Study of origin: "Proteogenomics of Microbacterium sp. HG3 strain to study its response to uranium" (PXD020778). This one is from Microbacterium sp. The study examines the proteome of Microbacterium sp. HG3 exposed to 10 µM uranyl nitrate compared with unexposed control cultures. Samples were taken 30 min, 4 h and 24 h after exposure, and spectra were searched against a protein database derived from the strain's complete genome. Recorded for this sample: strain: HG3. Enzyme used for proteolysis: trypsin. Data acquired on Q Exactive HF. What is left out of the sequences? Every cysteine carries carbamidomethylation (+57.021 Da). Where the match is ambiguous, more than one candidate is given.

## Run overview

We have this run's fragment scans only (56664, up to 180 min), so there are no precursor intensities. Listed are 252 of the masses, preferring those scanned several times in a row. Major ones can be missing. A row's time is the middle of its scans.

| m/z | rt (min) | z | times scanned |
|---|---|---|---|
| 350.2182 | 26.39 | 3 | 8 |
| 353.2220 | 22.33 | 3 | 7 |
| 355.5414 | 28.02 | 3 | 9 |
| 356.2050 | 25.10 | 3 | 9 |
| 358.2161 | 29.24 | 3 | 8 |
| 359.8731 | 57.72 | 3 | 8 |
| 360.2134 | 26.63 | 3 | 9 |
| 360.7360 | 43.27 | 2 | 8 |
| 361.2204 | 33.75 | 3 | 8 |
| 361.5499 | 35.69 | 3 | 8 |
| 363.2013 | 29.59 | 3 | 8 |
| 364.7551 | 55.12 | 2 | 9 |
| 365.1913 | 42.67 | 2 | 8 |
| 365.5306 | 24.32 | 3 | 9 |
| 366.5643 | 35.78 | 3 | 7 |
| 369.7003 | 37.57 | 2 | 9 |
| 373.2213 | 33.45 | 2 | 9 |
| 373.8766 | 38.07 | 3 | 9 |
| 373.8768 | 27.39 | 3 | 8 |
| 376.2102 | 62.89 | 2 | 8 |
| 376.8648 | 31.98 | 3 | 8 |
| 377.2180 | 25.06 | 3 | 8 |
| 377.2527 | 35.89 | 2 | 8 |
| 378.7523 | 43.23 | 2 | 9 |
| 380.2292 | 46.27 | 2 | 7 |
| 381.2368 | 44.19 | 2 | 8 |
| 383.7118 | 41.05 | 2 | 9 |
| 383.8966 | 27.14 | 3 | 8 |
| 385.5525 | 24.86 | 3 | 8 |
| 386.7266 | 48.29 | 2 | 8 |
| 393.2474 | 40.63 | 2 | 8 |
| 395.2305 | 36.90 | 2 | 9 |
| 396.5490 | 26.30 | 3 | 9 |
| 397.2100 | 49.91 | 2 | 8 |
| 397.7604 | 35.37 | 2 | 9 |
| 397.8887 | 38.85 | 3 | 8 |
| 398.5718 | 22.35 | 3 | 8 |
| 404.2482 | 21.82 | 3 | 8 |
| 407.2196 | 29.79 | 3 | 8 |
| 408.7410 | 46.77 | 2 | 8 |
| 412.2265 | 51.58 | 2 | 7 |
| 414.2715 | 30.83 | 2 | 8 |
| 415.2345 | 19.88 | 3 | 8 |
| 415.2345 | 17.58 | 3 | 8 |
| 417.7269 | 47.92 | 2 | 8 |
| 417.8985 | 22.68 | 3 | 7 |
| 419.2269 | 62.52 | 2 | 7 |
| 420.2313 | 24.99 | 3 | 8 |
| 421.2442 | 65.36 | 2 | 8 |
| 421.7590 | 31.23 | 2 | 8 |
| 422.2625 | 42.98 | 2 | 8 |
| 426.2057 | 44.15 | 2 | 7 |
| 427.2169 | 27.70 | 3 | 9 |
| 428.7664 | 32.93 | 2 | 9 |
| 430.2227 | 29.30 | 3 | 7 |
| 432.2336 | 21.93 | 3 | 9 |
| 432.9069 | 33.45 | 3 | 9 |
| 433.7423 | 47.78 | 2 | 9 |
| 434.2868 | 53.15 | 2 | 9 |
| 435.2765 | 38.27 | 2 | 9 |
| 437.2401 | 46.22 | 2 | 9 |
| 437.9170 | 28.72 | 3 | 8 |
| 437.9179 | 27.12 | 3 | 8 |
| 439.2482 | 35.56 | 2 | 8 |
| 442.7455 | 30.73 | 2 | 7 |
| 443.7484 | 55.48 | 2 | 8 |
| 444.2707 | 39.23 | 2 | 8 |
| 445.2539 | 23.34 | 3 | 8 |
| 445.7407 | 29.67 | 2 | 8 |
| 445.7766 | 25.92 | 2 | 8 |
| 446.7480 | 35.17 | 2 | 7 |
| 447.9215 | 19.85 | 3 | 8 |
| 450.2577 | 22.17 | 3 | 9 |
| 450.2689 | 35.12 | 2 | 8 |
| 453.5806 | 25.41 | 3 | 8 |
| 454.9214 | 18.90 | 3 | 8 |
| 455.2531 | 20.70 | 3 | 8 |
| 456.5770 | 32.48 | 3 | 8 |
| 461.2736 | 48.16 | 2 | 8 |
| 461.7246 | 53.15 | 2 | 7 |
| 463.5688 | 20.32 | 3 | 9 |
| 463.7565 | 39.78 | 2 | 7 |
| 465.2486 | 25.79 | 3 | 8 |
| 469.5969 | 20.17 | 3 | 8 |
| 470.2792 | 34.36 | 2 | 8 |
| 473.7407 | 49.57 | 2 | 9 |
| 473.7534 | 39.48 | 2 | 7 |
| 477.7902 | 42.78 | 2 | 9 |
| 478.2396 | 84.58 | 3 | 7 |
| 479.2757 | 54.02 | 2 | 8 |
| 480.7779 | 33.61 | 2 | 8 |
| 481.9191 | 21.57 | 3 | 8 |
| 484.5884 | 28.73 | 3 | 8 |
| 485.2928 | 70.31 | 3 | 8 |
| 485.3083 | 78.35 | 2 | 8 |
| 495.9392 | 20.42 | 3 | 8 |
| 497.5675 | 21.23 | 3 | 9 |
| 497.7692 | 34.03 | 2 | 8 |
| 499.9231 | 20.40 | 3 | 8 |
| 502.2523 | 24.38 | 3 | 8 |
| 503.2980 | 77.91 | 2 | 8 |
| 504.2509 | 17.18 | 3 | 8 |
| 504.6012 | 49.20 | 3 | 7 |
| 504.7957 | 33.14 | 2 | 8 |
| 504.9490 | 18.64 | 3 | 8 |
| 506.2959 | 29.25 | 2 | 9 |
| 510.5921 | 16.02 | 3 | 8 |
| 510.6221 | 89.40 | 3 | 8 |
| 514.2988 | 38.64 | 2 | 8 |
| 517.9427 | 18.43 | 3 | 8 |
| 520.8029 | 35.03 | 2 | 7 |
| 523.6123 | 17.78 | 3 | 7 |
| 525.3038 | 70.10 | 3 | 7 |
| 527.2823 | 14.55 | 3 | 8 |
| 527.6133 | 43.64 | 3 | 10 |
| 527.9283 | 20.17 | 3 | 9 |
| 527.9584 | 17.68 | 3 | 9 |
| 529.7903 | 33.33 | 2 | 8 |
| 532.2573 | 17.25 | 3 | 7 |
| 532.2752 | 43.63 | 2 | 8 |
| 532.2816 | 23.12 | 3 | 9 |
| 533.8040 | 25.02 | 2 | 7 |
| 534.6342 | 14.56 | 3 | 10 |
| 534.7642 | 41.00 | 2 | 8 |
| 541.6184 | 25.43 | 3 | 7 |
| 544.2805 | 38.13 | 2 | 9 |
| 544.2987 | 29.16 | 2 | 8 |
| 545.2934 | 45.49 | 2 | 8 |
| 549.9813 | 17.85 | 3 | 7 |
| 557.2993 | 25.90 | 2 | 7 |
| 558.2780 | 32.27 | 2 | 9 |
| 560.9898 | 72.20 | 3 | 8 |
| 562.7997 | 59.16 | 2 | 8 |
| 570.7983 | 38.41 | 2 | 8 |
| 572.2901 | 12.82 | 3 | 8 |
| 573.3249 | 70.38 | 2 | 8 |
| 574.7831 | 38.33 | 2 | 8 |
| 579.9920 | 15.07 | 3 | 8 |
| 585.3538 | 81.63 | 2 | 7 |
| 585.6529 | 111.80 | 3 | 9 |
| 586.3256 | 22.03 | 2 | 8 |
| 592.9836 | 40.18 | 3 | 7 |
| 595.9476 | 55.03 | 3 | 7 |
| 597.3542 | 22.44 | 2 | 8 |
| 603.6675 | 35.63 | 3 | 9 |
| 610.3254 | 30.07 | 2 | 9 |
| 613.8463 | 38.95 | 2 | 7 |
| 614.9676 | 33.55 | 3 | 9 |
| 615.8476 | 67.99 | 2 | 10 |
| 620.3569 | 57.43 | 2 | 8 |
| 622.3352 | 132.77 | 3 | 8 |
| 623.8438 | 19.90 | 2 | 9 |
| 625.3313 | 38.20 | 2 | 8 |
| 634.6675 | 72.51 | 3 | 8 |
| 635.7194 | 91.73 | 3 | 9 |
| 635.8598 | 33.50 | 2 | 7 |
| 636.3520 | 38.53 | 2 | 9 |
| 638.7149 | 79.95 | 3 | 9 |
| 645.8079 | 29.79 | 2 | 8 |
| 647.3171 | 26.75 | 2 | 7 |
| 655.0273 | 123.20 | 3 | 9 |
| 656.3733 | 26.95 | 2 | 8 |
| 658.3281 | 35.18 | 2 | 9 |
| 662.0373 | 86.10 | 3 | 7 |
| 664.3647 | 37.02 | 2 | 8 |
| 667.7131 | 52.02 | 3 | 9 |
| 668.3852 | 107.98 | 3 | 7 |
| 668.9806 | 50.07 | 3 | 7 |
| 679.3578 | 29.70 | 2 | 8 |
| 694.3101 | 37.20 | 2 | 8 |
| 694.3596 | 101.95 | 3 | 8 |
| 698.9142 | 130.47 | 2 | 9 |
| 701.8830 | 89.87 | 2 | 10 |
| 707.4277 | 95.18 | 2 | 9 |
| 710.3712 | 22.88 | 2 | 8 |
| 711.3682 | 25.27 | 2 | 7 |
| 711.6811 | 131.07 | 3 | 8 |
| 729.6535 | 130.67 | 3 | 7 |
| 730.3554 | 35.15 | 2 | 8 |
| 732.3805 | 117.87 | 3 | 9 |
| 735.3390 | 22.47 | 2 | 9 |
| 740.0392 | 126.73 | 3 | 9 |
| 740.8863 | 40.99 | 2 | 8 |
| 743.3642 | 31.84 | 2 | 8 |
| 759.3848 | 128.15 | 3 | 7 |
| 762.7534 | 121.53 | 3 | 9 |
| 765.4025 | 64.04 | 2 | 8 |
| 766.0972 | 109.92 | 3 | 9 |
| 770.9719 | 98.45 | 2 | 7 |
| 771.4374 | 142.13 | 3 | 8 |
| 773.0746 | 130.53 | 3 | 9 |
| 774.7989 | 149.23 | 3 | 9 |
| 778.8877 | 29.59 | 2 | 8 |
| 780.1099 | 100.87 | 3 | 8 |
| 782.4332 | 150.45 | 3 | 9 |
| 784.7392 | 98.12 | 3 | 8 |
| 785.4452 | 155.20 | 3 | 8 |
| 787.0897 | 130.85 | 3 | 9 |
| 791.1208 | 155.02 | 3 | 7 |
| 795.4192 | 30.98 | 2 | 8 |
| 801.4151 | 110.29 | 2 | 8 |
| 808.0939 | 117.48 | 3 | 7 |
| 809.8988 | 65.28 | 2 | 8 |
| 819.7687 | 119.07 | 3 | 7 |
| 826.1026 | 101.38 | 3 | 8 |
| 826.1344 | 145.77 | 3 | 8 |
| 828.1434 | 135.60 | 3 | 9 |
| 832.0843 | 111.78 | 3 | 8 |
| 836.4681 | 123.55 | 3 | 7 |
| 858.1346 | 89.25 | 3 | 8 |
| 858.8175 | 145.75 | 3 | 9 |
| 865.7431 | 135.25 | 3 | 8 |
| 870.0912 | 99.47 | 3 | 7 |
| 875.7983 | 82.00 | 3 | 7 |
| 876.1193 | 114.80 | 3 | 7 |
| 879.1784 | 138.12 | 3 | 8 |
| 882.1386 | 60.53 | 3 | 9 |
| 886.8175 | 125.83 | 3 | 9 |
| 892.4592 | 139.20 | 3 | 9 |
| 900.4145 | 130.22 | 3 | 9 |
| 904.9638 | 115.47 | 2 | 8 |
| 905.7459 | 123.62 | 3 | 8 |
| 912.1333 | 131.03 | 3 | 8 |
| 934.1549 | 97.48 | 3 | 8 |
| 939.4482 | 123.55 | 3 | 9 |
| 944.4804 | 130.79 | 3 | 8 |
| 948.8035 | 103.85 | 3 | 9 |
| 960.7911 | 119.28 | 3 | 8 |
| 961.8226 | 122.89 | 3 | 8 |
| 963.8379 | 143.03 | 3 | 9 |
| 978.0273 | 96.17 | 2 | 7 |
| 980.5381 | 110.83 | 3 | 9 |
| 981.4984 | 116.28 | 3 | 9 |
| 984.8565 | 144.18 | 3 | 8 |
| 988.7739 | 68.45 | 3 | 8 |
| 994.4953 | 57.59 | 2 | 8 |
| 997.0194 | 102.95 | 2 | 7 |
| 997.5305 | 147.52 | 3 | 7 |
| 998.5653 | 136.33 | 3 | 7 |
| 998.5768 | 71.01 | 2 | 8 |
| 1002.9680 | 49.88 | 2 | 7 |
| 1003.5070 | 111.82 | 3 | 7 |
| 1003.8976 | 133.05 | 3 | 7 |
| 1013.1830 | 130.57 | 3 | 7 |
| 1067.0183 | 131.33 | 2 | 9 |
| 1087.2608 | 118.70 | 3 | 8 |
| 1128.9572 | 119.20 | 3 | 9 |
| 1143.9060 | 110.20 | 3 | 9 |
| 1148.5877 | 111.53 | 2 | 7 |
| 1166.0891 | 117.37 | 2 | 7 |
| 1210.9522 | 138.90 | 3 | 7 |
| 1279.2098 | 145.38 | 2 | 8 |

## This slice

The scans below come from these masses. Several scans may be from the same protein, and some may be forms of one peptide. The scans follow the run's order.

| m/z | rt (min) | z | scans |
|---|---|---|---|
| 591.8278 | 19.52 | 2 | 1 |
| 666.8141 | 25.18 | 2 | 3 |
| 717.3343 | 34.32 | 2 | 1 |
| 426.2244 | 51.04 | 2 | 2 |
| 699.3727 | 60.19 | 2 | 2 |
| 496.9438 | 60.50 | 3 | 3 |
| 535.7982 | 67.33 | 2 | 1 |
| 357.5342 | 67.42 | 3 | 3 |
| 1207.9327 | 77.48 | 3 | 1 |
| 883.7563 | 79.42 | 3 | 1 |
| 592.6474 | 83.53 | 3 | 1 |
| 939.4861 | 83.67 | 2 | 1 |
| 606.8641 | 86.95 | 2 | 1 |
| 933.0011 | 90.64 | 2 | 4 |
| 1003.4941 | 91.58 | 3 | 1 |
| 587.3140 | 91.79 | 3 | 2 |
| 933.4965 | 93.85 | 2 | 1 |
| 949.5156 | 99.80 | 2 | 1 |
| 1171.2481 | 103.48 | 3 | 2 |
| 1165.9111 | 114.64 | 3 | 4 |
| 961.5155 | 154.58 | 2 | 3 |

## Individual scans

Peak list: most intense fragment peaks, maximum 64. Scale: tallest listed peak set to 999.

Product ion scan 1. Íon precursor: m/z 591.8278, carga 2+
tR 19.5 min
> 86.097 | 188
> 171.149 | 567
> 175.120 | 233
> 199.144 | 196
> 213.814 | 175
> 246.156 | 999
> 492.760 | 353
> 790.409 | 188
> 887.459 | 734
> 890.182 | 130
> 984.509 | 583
Explained peaks: L/I immonium 86.097, a2 171.149, y1 175.120, b2 199.144, y9^2 492.760, y7 790.409, y8 887.459, y9 984.509
Candidate: VVPPSQSEAIR
Confidence: 0.90

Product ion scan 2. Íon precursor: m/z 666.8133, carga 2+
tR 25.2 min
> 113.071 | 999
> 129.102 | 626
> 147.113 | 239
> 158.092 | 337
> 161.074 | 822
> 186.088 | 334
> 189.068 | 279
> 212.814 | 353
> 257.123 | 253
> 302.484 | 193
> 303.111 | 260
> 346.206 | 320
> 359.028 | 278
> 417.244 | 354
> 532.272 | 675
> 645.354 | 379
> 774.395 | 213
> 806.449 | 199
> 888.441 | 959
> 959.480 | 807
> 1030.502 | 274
Explained peaks: y1-H2O 129.102, y1 147.113, internal-NA-CO 158.092, a2 161.074, internal-NA 186.088, b2 189.068, internal-NAA 257.123, b3 303.111, y3 346.206, y4 417.244, y5 532.272, y6 645.354, y7 774.395, y8 888.441, y9 959.480, y10 1030.502
Candidate: GMNAANEIDAAQK
Confidence: 0.99

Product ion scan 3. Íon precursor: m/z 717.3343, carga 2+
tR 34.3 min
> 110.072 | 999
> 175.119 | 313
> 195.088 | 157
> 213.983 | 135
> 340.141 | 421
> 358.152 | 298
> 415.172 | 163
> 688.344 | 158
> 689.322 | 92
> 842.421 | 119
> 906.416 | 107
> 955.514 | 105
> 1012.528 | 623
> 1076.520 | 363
Explained peaks: H immonium 110.072, y1 175.119, internal-HG 195.088, b3-H2O 340.141, b3 358.152, b4 415.172, y5 688.344, y7-CH4SO 842.421, y7 906.416, y9-CH4SO 1012.528, y9 1076.520
Candidate: GYHGLAM[+15.9949]PTWER
Confidence: 0.90

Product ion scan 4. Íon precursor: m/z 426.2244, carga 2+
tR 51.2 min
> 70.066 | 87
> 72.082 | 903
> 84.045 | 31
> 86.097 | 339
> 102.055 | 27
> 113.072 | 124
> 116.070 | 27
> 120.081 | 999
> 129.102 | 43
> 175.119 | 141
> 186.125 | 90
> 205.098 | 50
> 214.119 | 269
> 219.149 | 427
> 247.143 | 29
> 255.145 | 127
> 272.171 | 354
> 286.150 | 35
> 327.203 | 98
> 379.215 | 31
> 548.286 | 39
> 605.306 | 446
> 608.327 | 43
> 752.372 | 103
Explained peaks: P immonium 70.066, V immonium 72.082, E-H2O immonium 84.045, E immonium 102.055, F immonium 120.081, y1 175.119, internal-FG 205.098, a2 219.149, b2 247.143, y2-NH3 255.145, y2 272.171, b3-H2O 286.150, y4 548.286, y5 605.306, y6 752.372
Candidate: VFGFEPR
Confidence: 0.99

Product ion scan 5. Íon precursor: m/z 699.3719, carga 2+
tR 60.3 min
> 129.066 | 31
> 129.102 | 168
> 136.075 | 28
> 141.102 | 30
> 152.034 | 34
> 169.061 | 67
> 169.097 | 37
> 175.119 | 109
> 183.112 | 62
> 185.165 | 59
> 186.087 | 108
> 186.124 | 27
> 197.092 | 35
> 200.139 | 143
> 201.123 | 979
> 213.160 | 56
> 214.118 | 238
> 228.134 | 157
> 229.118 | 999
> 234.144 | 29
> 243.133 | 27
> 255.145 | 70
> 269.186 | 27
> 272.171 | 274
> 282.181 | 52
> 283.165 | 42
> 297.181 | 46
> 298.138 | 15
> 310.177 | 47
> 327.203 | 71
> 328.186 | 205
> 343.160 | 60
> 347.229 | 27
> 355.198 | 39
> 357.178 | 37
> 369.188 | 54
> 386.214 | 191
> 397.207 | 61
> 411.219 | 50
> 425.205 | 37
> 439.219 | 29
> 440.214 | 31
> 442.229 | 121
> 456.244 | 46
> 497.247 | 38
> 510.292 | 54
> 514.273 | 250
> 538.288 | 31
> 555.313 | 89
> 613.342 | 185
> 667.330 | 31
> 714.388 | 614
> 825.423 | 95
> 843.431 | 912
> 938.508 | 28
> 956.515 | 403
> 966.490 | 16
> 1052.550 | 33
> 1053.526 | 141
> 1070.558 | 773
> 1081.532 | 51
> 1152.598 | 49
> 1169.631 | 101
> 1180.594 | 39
Explained peaks: y1 175.119, internal-LV-CO 185.165, internal-VN-CO 186.124, internal-NL-CO 200.139, a2 201.123, internal-LV 213.160, internal-VN 214.118, internal-NL 228.134, b2 229.118, internal-LE 243.133, y2-NH3 255.145, y2 272.171, b3-H2O 310.177, internal-LVN 327.203, b3 328.186, internal-NLE 357.178, y3-NH3 369.188, y3 386.214, b4-NH3 425.205, b4 442.229, internal-VNLE 456.244, y4-NH3 497.247, y4 514.273, b5-NH3 538.288, b5 555.313, y5 613.342, b6-NH3 667.330, y6 714.388, y7-H2O 825.423, y7 843.431, y8-H2O 938.508, y8 956.515, y9-H2O 1052.550, y9-NH3 1053.526, y9 1070.558, y10-NH3 1152.598, y10 1169.631
Candidate: DLVNLETVQNPR
Confidence: 0.99

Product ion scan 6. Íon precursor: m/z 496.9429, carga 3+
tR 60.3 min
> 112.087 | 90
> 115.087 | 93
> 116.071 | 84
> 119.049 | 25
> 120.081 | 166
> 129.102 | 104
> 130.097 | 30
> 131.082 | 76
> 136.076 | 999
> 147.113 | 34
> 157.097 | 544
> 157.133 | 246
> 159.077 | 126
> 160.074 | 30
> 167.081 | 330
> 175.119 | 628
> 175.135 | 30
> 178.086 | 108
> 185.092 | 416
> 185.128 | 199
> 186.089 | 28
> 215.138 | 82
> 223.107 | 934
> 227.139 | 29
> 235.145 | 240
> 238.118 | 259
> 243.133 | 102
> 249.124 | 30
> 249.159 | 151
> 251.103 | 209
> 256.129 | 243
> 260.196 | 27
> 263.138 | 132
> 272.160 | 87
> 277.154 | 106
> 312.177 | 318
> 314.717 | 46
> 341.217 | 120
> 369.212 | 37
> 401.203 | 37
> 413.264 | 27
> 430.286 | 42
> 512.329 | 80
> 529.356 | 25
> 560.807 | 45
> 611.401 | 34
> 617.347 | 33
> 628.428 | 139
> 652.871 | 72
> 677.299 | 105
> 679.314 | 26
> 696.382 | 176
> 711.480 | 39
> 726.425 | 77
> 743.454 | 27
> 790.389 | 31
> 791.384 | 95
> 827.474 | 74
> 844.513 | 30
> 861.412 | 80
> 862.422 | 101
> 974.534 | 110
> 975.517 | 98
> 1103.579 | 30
Explained peaks: R-NH3 immonium 112.087, F immonium 120.081, internal-SA-CO 131.082, a2 157.097, internal-AL-CO 157.133, internal-SA 159.077, b2-H2O 167.081, y1 175.119, b2 185.092, internal-AL 185.128, internal-LE-CO 215.138, b3-H2O 238.118, internal-LE 243.133, internal-FT 249.124, b3 256.129, internal-SAL 272.160, y5^2 314.717, a4 341.217, b4 369.212, internal-SALE 401.203, y3-NH3 413.264, y3 430.286, y4-NH3 512.329, y4 529.356, y9^2 560.807, y5-NH3 611.401, y10^2 617.347, y5 628.428, y11^2 652.871, y12^2 696.382, y6-NH3 726.425, y6 743.454, y7-NH3 827.474, y7 844.513, b8 861.412, y8-NH3 974.534, y9-NH3 1103.579
Candidate: PSALEFTDVVVRR
Confidence: 0.99

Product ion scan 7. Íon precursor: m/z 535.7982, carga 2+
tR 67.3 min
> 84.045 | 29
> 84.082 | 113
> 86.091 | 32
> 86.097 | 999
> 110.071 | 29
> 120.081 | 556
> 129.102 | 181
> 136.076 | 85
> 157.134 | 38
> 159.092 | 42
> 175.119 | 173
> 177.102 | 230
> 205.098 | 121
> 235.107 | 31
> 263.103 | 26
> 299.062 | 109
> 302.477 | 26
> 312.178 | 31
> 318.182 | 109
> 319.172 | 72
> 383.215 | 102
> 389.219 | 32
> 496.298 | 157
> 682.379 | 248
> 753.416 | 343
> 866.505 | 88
Explained peaks: L/I immonium 86.097, H immonium 110.071, F immonium 120.081, W immonium 159.092, y1 175.119, a2 177.102, b2 205.098, y2 312.178, b3 318.182, y3 383.215, b4 389.219, y4 496.298, y5 682.379, y6 753.416, y7 866.505
Candidate: GFIAWLAHR
Confidence: 0.99

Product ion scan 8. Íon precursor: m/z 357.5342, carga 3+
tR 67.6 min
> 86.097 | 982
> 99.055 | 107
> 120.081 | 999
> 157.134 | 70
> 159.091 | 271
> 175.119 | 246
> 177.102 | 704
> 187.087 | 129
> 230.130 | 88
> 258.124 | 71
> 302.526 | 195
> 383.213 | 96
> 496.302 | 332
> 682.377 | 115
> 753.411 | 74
The same neutral mass as scan 7, in a different charge state and at about the same time. The peaks in common include scan 7's y1, y3, y4, y5 and y6.
Explained peaks: L/I immonium 86.097, F immonium 120.081, W immonium 159.091, y1 175.119, a2 177.102, b2-H2O 187.087, internal-AW-CO 230.130, internal-AW 258.124, y3 383.213, y4 496.302, y5 682.377, y6 753.411
Candidate: GFIAWLAHR
Confidence: 0.99

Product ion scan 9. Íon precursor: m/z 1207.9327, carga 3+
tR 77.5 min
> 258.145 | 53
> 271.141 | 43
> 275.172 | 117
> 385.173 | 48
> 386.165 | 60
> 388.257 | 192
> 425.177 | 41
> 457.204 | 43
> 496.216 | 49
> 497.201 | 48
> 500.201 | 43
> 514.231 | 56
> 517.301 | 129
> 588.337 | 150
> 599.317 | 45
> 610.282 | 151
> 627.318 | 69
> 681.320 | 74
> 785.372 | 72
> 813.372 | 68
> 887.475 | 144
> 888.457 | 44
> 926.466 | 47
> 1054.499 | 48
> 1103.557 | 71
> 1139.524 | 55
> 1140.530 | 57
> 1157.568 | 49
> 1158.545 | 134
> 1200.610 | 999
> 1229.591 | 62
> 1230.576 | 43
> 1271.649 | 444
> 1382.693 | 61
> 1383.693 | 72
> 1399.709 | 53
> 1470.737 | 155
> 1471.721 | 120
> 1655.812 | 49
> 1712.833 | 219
Explained peaks: no ion series assigned
Candidate: no reliable match

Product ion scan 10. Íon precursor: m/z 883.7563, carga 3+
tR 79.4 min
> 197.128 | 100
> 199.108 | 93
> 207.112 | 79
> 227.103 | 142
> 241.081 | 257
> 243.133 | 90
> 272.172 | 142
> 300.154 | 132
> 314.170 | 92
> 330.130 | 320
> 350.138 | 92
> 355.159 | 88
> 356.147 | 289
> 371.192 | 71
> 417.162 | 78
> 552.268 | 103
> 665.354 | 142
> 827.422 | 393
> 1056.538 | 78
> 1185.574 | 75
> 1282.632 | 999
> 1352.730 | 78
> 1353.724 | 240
Explained peaks: internal-PV 197.128, internal-TP 199.108, internal-PE 227.103, b2-H2O 241.081, internal-LE 243.133, y2 272.172, b3 330.130, internal-QPE 355.159, internal-PEE 356.147, b4 417.162, internal-PEEPV 552.268, internal-PEEPVI 665.354, y7 827.422, y9 1056.538, y10 1185.574, y11 1282.632
Candidate: [+42.0106]-TDASGTQPEEPVIPEQTPSLEEPR
Confidence: 0.90

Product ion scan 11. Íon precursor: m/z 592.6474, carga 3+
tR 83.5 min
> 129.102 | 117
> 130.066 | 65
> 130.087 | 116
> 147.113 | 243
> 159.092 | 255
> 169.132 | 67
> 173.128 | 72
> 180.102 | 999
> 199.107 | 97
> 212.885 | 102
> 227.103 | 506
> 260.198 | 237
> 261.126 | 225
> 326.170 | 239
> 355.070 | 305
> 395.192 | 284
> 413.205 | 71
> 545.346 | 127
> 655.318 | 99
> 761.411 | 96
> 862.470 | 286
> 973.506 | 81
Explained peaks: y1-H2O 129.102, y1-NH3 130.087, y1 147.113, W immonium 159.092, y2 260.198, b2 261.126, internal-PEV 326.170, internal-PEVS 413.205, y4 545.346, b6-H2O 655.318, y7 862.470, y8-NH3 973.506
Candidate: IM[+15.9949]PEVSLQTSEWVLK
Confidence: 0.90

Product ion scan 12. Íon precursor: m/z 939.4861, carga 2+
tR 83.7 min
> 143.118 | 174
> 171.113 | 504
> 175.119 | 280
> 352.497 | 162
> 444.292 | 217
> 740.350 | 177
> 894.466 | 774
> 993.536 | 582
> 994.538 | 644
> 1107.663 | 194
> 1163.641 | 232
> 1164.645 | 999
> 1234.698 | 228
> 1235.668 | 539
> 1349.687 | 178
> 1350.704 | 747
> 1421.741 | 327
Explained peaks: a2 143.118, b2 171.113, y1 175.119, y4 444.292, y8 894.466, y9 993.536, y9+i 994.538, y11 1163.641
Candidate: VAASEADAGLVYATDVIGR
Confidence: 0.90

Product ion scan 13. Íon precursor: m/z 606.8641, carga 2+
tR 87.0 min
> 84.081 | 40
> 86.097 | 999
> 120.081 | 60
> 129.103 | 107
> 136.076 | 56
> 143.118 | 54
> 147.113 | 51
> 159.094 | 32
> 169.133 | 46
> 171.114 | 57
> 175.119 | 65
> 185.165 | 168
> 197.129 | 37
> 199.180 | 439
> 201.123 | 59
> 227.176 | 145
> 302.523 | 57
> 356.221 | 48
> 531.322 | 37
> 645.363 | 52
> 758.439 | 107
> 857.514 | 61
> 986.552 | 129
Explained peaks: K-NH3 immonium 84.081, L/I immonium 86.097, y1-H2O 129.103, internal-GL-CO 143.118, y1 147.113, internal-GL 171.114, a2 199.180, b2 227.176, b3 356.221, y5 531.322, y6 645.363, y7 758.439, y8 857.514, y9 986.552
Candidate: LLEVLNGLVDK
Confidence: 0.99

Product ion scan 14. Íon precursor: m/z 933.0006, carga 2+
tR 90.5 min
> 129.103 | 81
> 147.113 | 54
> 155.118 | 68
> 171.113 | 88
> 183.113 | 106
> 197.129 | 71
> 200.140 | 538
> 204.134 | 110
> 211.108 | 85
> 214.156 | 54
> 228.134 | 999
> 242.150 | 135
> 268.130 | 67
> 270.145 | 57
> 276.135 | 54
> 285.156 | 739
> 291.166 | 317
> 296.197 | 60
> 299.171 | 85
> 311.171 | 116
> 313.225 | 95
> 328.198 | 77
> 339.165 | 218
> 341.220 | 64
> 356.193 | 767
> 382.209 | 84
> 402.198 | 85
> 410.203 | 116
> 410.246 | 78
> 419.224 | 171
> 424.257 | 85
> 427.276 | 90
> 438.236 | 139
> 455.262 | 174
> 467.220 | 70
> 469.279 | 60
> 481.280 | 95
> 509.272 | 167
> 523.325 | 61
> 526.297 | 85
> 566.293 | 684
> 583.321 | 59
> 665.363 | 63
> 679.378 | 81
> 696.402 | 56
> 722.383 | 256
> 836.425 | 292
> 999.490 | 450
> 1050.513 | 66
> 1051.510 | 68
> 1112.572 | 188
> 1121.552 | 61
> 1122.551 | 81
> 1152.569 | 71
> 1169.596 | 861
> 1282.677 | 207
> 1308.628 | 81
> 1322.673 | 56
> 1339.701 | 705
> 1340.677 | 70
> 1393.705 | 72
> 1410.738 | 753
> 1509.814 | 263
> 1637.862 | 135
Explained peaks: y1-H2O 129.103, y1 147.113, internal-LG 171.113, a2 200.140, y2 204.134, b2-NH3 211.108, b2 228.134, internal-LGA 242.150, b3-NH3 268.130, internal-FQ 276.135, b3 285.156, y3 291.166, internal-GAVA 299.171, a4 328.198, b4-NH3 339.165, internal-LGAV 341.220, b4 356.193, y4-NH3 402.198, y4 419.224, b5-NH3 438.236, b5 455.262, b6-NH3 509.272, b6 526.297, y5 566.293, b7 583.321, y6 665.363, b8-NH3 679.378, b8 696.402, y7 722.383, y8 836.425, y9 999.490, y10 1112.572, y11-NH3 1152.569, y11 1169.596, y12 1282.677, y13-NH3 1322.673, y13 1339.701, y14-NH3 1393.705, y14 1410.738, y15 1509.814, y17 1637.862
Candidate: NLGAVAGLGLYNGVFQSGK
Confidence: 0.99

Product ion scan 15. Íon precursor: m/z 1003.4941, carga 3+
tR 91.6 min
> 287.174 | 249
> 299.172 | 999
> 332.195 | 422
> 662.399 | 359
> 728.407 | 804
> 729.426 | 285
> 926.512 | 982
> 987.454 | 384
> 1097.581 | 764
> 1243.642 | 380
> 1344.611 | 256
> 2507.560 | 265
Explained peaks: b3 299.172, y3 332.195, y6 728.407, y8 926.512, y11 1243.642
Candidate: NAITGQPEGTN[+0.9840]GSQFFITTDPTPWLQGK at M+2
Confidence: 0.35
Runners-up: NAITGQPEGTNGSQFFITTDPTPWLQGK at M+3 - 0.20
The 1 Da shift has two readings: isotope or deamidation.

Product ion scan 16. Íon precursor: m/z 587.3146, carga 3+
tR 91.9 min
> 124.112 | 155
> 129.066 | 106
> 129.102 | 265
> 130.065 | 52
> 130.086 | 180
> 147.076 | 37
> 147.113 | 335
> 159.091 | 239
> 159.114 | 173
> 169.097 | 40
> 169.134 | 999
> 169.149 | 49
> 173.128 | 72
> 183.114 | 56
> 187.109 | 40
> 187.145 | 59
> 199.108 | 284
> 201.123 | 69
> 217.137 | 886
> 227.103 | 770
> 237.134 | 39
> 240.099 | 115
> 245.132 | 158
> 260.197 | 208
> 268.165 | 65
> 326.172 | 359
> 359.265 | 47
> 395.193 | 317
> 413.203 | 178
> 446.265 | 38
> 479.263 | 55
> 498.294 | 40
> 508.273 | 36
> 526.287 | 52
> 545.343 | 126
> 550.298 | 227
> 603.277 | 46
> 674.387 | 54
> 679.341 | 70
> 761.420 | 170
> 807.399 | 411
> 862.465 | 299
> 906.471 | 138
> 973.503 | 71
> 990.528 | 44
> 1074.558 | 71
Compared with scan 11, this peptide measures about 16.00 Da lighter. The peaks in common include scan 11's y1, y2, y4 and y7. Shifted by that mass: that scan's b2 to 245.132.
Explained peaks: y1-H2O 129.102, y1-NH3 130.086, y1 147.113, W immonium 159.091, a2 217.137, b2 245.132, y2 260.197, internal-PEV 326.172, y3 359.265, internal-PEVS 413.203, internal-PEVSL 526.287, y4 545.343, y5 674.387, y6 761.420, y7 862.465, y8-NH3 973.503, y8 990.528
Candidate: IMPEVSLQTSEWVLK
Confidence: 0.99

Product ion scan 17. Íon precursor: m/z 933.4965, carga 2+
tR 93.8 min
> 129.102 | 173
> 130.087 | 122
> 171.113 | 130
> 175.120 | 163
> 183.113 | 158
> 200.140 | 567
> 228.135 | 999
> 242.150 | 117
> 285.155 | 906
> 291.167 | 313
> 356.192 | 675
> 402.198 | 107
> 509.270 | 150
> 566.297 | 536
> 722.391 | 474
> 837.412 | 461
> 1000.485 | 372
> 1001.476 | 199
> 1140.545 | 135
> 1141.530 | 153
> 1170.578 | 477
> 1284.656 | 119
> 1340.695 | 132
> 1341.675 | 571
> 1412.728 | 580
Relative to scan 14, this peptide measures about 0.99 Da heavier. Shared peaks include scan 14's b2, b3, b4, y3, y5 and y7. Moved by the same mass: that scan's y8 to 837.412, y9 to 1000.485, y11 to 1170.578, y13 to 1340.695.
Explained peaks: y1-H2O 129.102, y1-NH3 130.087, internal-LG 171.113, a2 200.140, b2 228.135, internal-LGA 242.150, b3 285.155, y3 291.167, b4 356.192, y4-NH3 402.198, b6-NH3 509.270, y5 566.297, y7 722.391, y8 837.412, y9 1000.485, y11 1170.578, y13 1340.695
Candidate: NLGAVAGLGLYN[+0.9840]GVFQSGK
Confidence: 0.99

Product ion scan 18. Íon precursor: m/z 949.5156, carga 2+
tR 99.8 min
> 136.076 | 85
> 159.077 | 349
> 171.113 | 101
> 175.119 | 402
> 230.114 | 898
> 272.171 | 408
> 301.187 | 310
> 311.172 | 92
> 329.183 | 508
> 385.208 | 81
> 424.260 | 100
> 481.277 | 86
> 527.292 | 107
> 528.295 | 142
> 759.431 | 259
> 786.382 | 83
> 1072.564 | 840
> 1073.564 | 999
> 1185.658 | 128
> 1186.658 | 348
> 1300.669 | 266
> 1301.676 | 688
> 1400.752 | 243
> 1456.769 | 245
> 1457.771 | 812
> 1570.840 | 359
Explained peaks: b2 159.077, internal-AV 171.113, y1 175.119, b3 230.114, a4 301.187, b4-H2O 311.172, b4 329.183, internal-LGVD 385.208, b5-H2O 424.260, b6-H2O 481.277, y7 759.431, y10 1072.564, y10+i 1073.564, y11 1185.658, y12 1300.669, y14 1456.769
Candidate: SAAVLGVDLPTDSLAEIAR
Confidence: 0.99

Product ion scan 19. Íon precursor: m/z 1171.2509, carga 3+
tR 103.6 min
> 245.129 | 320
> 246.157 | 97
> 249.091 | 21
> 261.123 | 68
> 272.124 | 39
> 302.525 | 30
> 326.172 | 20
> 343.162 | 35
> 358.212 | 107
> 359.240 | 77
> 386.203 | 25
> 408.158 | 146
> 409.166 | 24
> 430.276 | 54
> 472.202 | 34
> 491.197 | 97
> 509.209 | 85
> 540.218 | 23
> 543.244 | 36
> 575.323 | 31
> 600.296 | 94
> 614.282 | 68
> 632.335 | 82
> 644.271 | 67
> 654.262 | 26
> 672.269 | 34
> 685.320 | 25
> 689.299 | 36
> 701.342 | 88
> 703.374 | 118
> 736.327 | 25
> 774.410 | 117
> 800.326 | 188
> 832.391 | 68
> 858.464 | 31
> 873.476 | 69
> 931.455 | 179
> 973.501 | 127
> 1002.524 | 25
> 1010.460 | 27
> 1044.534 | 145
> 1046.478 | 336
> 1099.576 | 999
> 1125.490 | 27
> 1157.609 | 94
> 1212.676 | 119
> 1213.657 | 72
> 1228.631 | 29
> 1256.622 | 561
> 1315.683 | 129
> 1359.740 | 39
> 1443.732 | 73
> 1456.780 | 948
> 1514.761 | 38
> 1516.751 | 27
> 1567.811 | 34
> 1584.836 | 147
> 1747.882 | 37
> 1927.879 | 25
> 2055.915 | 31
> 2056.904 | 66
Explained peaks: internal-PF 245.129, y2 246.157, internal-M[+15.9949]T 249.091, internal-PY 261.123, internal-DPL 326.172, internal-PFL 358.212, b4 386.203, internal-PYM[+15.9949] 408.158, internal-PYM[+15.9949]T 509.209, y5 575.323, b6 600.296, y6 632.335, internal-PYM[+15.9949]TY 672.269, b7 701.342, y7 703.374, y8 774.410, internal-PYM[+15.9949]TYQ 800.326, b8 832.391, y9 873.476, b9 931.455, y10 1002.524, b10 1046.478, y11 1099.576, y12 1212.676, a12 1228.631, b12 1256.622, y13 1359.740, y14 1456.780, b14 1516.751, y15-NH3 1567.811, y15 1584.836, y16 1747.882, b17 1927.879, b18 2055.915, b18+i 2056.904
Candidate: KGEADVTMVDPLPYM[+15.9949]TYQPFLPEVAAGSIEAR
Confidence: 0.90
Likely also present: AAEAEAAAGEDFGGQSFTSEAAGAGTLADDEALAALR, charge 3, m/z 1171.21; its peaks: b3 272.124, b4 343.162, y3 359.240, y4 430.276, b5 472.202, b6 543.244, b7 614.282, b8 685.320, y8 858.464, y9 973.501, y10 1044.534, y11 1157.609, y13 1315.683

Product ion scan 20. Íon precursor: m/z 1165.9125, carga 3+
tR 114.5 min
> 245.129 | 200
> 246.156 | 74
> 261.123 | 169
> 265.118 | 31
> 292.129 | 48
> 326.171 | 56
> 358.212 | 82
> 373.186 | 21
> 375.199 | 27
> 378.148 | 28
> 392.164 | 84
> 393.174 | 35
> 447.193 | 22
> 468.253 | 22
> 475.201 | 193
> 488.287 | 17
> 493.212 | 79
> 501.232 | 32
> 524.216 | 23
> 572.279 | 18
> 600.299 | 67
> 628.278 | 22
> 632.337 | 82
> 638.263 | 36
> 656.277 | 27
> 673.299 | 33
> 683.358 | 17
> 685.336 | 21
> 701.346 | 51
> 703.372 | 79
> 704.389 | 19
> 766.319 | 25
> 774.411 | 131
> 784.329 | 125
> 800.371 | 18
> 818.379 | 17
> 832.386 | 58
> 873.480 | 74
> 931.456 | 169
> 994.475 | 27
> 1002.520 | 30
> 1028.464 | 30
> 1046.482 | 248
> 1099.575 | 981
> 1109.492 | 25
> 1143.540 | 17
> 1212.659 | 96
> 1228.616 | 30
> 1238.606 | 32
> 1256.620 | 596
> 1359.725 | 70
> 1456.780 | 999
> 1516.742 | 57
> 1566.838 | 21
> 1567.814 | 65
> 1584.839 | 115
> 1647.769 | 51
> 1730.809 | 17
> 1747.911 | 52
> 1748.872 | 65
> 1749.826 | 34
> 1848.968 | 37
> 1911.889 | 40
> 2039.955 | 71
Compared with scan 19, the neutral mass is about 16.02 Da lighter. Shared peaks include scan 19's y9, y10, y11, y12, y13, y14, y15 and y16. Moved by the same mass: that scan's b17 to 1911.889.
Explained peaks: internal-PF 245.129, y2 246.156, internal-PY 261.123, internal-TY 265.118, internal-YQ 292.129, internal-DPL 326.171, internal-PFL 358.212, internal-QPF 373.186, y3 375.199, internal-PYM 392.164, internal-DVTM 447.193, y4 488.287, internal-PYMT 493.212, b5 501.232, internal-MTYQ 524.216, b6 600.299, y6 632.337, internal-PYMTY 656.277, b7 701.346, y7 703.372, y8 774.411, internal-PYMTYQ 784.329, b8 832.386, y9 873.480, b9 931.456, y10 1002.520, b10-H2O 1028.464, b10 1046.482, y11 1099.575, b11 1143.540, y12 1212.659, b12-H2O 1238.606, b12 1256.620, y13 1359.725, y14 1456.780, b14 1516.742, y15-H2O 1566.838, y15-NH3 1567.814, y15 1584.839, b15 1647.769, b16-H2O 1730.809, y16 1747.911, b17 1911.889, b18 2039.955
Candidate: KGEADVTMVDPLPYMTYQPFLPEVAAGSIEAR
Confidence: 0.99

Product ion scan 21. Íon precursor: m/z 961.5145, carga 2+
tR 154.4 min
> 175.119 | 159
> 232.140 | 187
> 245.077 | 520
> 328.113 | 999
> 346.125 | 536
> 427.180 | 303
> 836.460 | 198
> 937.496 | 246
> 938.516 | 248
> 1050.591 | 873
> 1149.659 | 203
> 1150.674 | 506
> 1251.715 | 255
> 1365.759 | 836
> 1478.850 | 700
Explained peaks: y1 175.119, y2 232.140, b2 245.077, b3-H2O 328.113, b3 346.125, b4-H2O 427.180, y8 836.460, y10 1050.591, y11 1149.659
Candidate: DETVLNTVLTAAYSVLGR
Confidence: 0.90

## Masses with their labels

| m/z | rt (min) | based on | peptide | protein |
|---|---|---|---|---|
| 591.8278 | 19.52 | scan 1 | VVPPSQSEAIR | Prolyl oligopeptidase family serine peptidase (A0ACD4B934) |
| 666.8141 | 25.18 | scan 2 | GMNAANEIDAAQK | - |
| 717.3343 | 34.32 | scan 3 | GYHGLAM[+15.9949]PTWER | FAD-dependent oxidoreductase (A0AAJ5VEQ5) |
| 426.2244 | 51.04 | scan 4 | VFGFEPR | Prolyl oligopeptidase family serine peptidase (A0ACD4B934) |
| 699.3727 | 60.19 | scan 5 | DLVNLETVQNPR | FAD-dependent oxidoreductase (A0AAJ5VEQ5) |
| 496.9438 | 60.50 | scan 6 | PSALEFTDVVVRR | ABC transporter ATP-binding protein (A0ACD4BAW6) |
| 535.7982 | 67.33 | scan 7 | GFIAWLAHR | a variant or close relative of FAD-dependent oxidoreductase (A0AAJ5VEQ5) |
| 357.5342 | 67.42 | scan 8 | GFIAWLAHR | a variant or close relative of FAD-dependent oxidoreductase (A0AAJ5VEQ5) |
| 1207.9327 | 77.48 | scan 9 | unassigned | - |
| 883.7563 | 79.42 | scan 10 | [+42.0106]-TDASGTQPEEPVIPEQTPSLEEPR | - |
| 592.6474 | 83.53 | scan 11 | IM[+15.9949]PEVSLQTSEWVLK | FAD-dependent oxidoreductase (A0AAJ5VEQ5) |
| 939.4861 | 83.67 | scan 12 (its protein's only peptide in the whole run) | VAASEADAGLVYATDVIGR | modA (rests on one peptide) |
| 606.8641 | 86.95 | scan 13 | LLEVLNGLVDK | - |
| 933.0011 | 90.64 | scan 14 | NLGAVAGLGLYNGVFQSGK | FAD-dependent oxidoreductase (A0AAJ5VEQ5) |
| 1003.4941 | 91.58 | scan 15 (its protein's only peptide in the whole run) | NAITGQPEGTN[+0.9840]GSQFFITTDPTPWLQGK at M+2 (only a guess) | Peptidyl-prolyl cis-trans isomerase (A0A4Y3QMQ1), if the peptide is right (rests on one peptide) |
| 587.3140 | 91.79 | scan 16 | IMPEVSLQTSEWVLK | FAD-dependent oxidoreductase (A0AAJ5VEQ5) |
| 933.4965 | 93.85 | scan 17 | NLGAVAGLGLYN[+0.9840]GVFQSGK | FAD-dependent oxidoreductase (A0AAJ5VEQ5) |
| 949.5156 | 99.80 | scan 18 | SAAVLGVDLPTDSLAEIAR | - |
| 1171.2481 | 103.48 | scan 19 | KGEADVTMVDPLPYM[+15.9949]TYQPFLPEVAAGSIEAR | FAD-dependent oxidoreductase (A0AAJ5VEQ5) |
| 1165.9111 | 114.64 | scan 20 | KGEADVTMVDPLPYMTYQPFLPEVAAGSIEAR | FAD-dependent oxidoreductase (A0AAJ5VEQ5) |
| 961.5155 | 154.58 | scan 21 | DETVLNTVLTAAYSVLGR | ABC transporter ATP-binding protein (A0ACD4BAW6) |

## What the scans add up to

- Scans 1 and 4: 2 peptides of Prolyl oligopeptidase family serine peptidase (NMQ05_06540, A0ACD4B934, Microbacterium maritypicum). These scans cover residues 567-577 and 619-625 of its 626 residues.
- Scans 3, 5, 7, 8, 11, 14, 16, 17, 19 and 20: 6 peptides of FAD-dependent oxidoreductase (PWF71_11420, A0AAJ5VEQ5, Microbacterium maritypicum) or of its close relatives.
- Scans 6 and 21: 2 peptides of ABC transporter ATP-binding protein (NMQ05_08180, A0ACD4BAW6, Microbacterium maritypicum). These scans cover residues 2-14 and 94-111 of its 261 residues.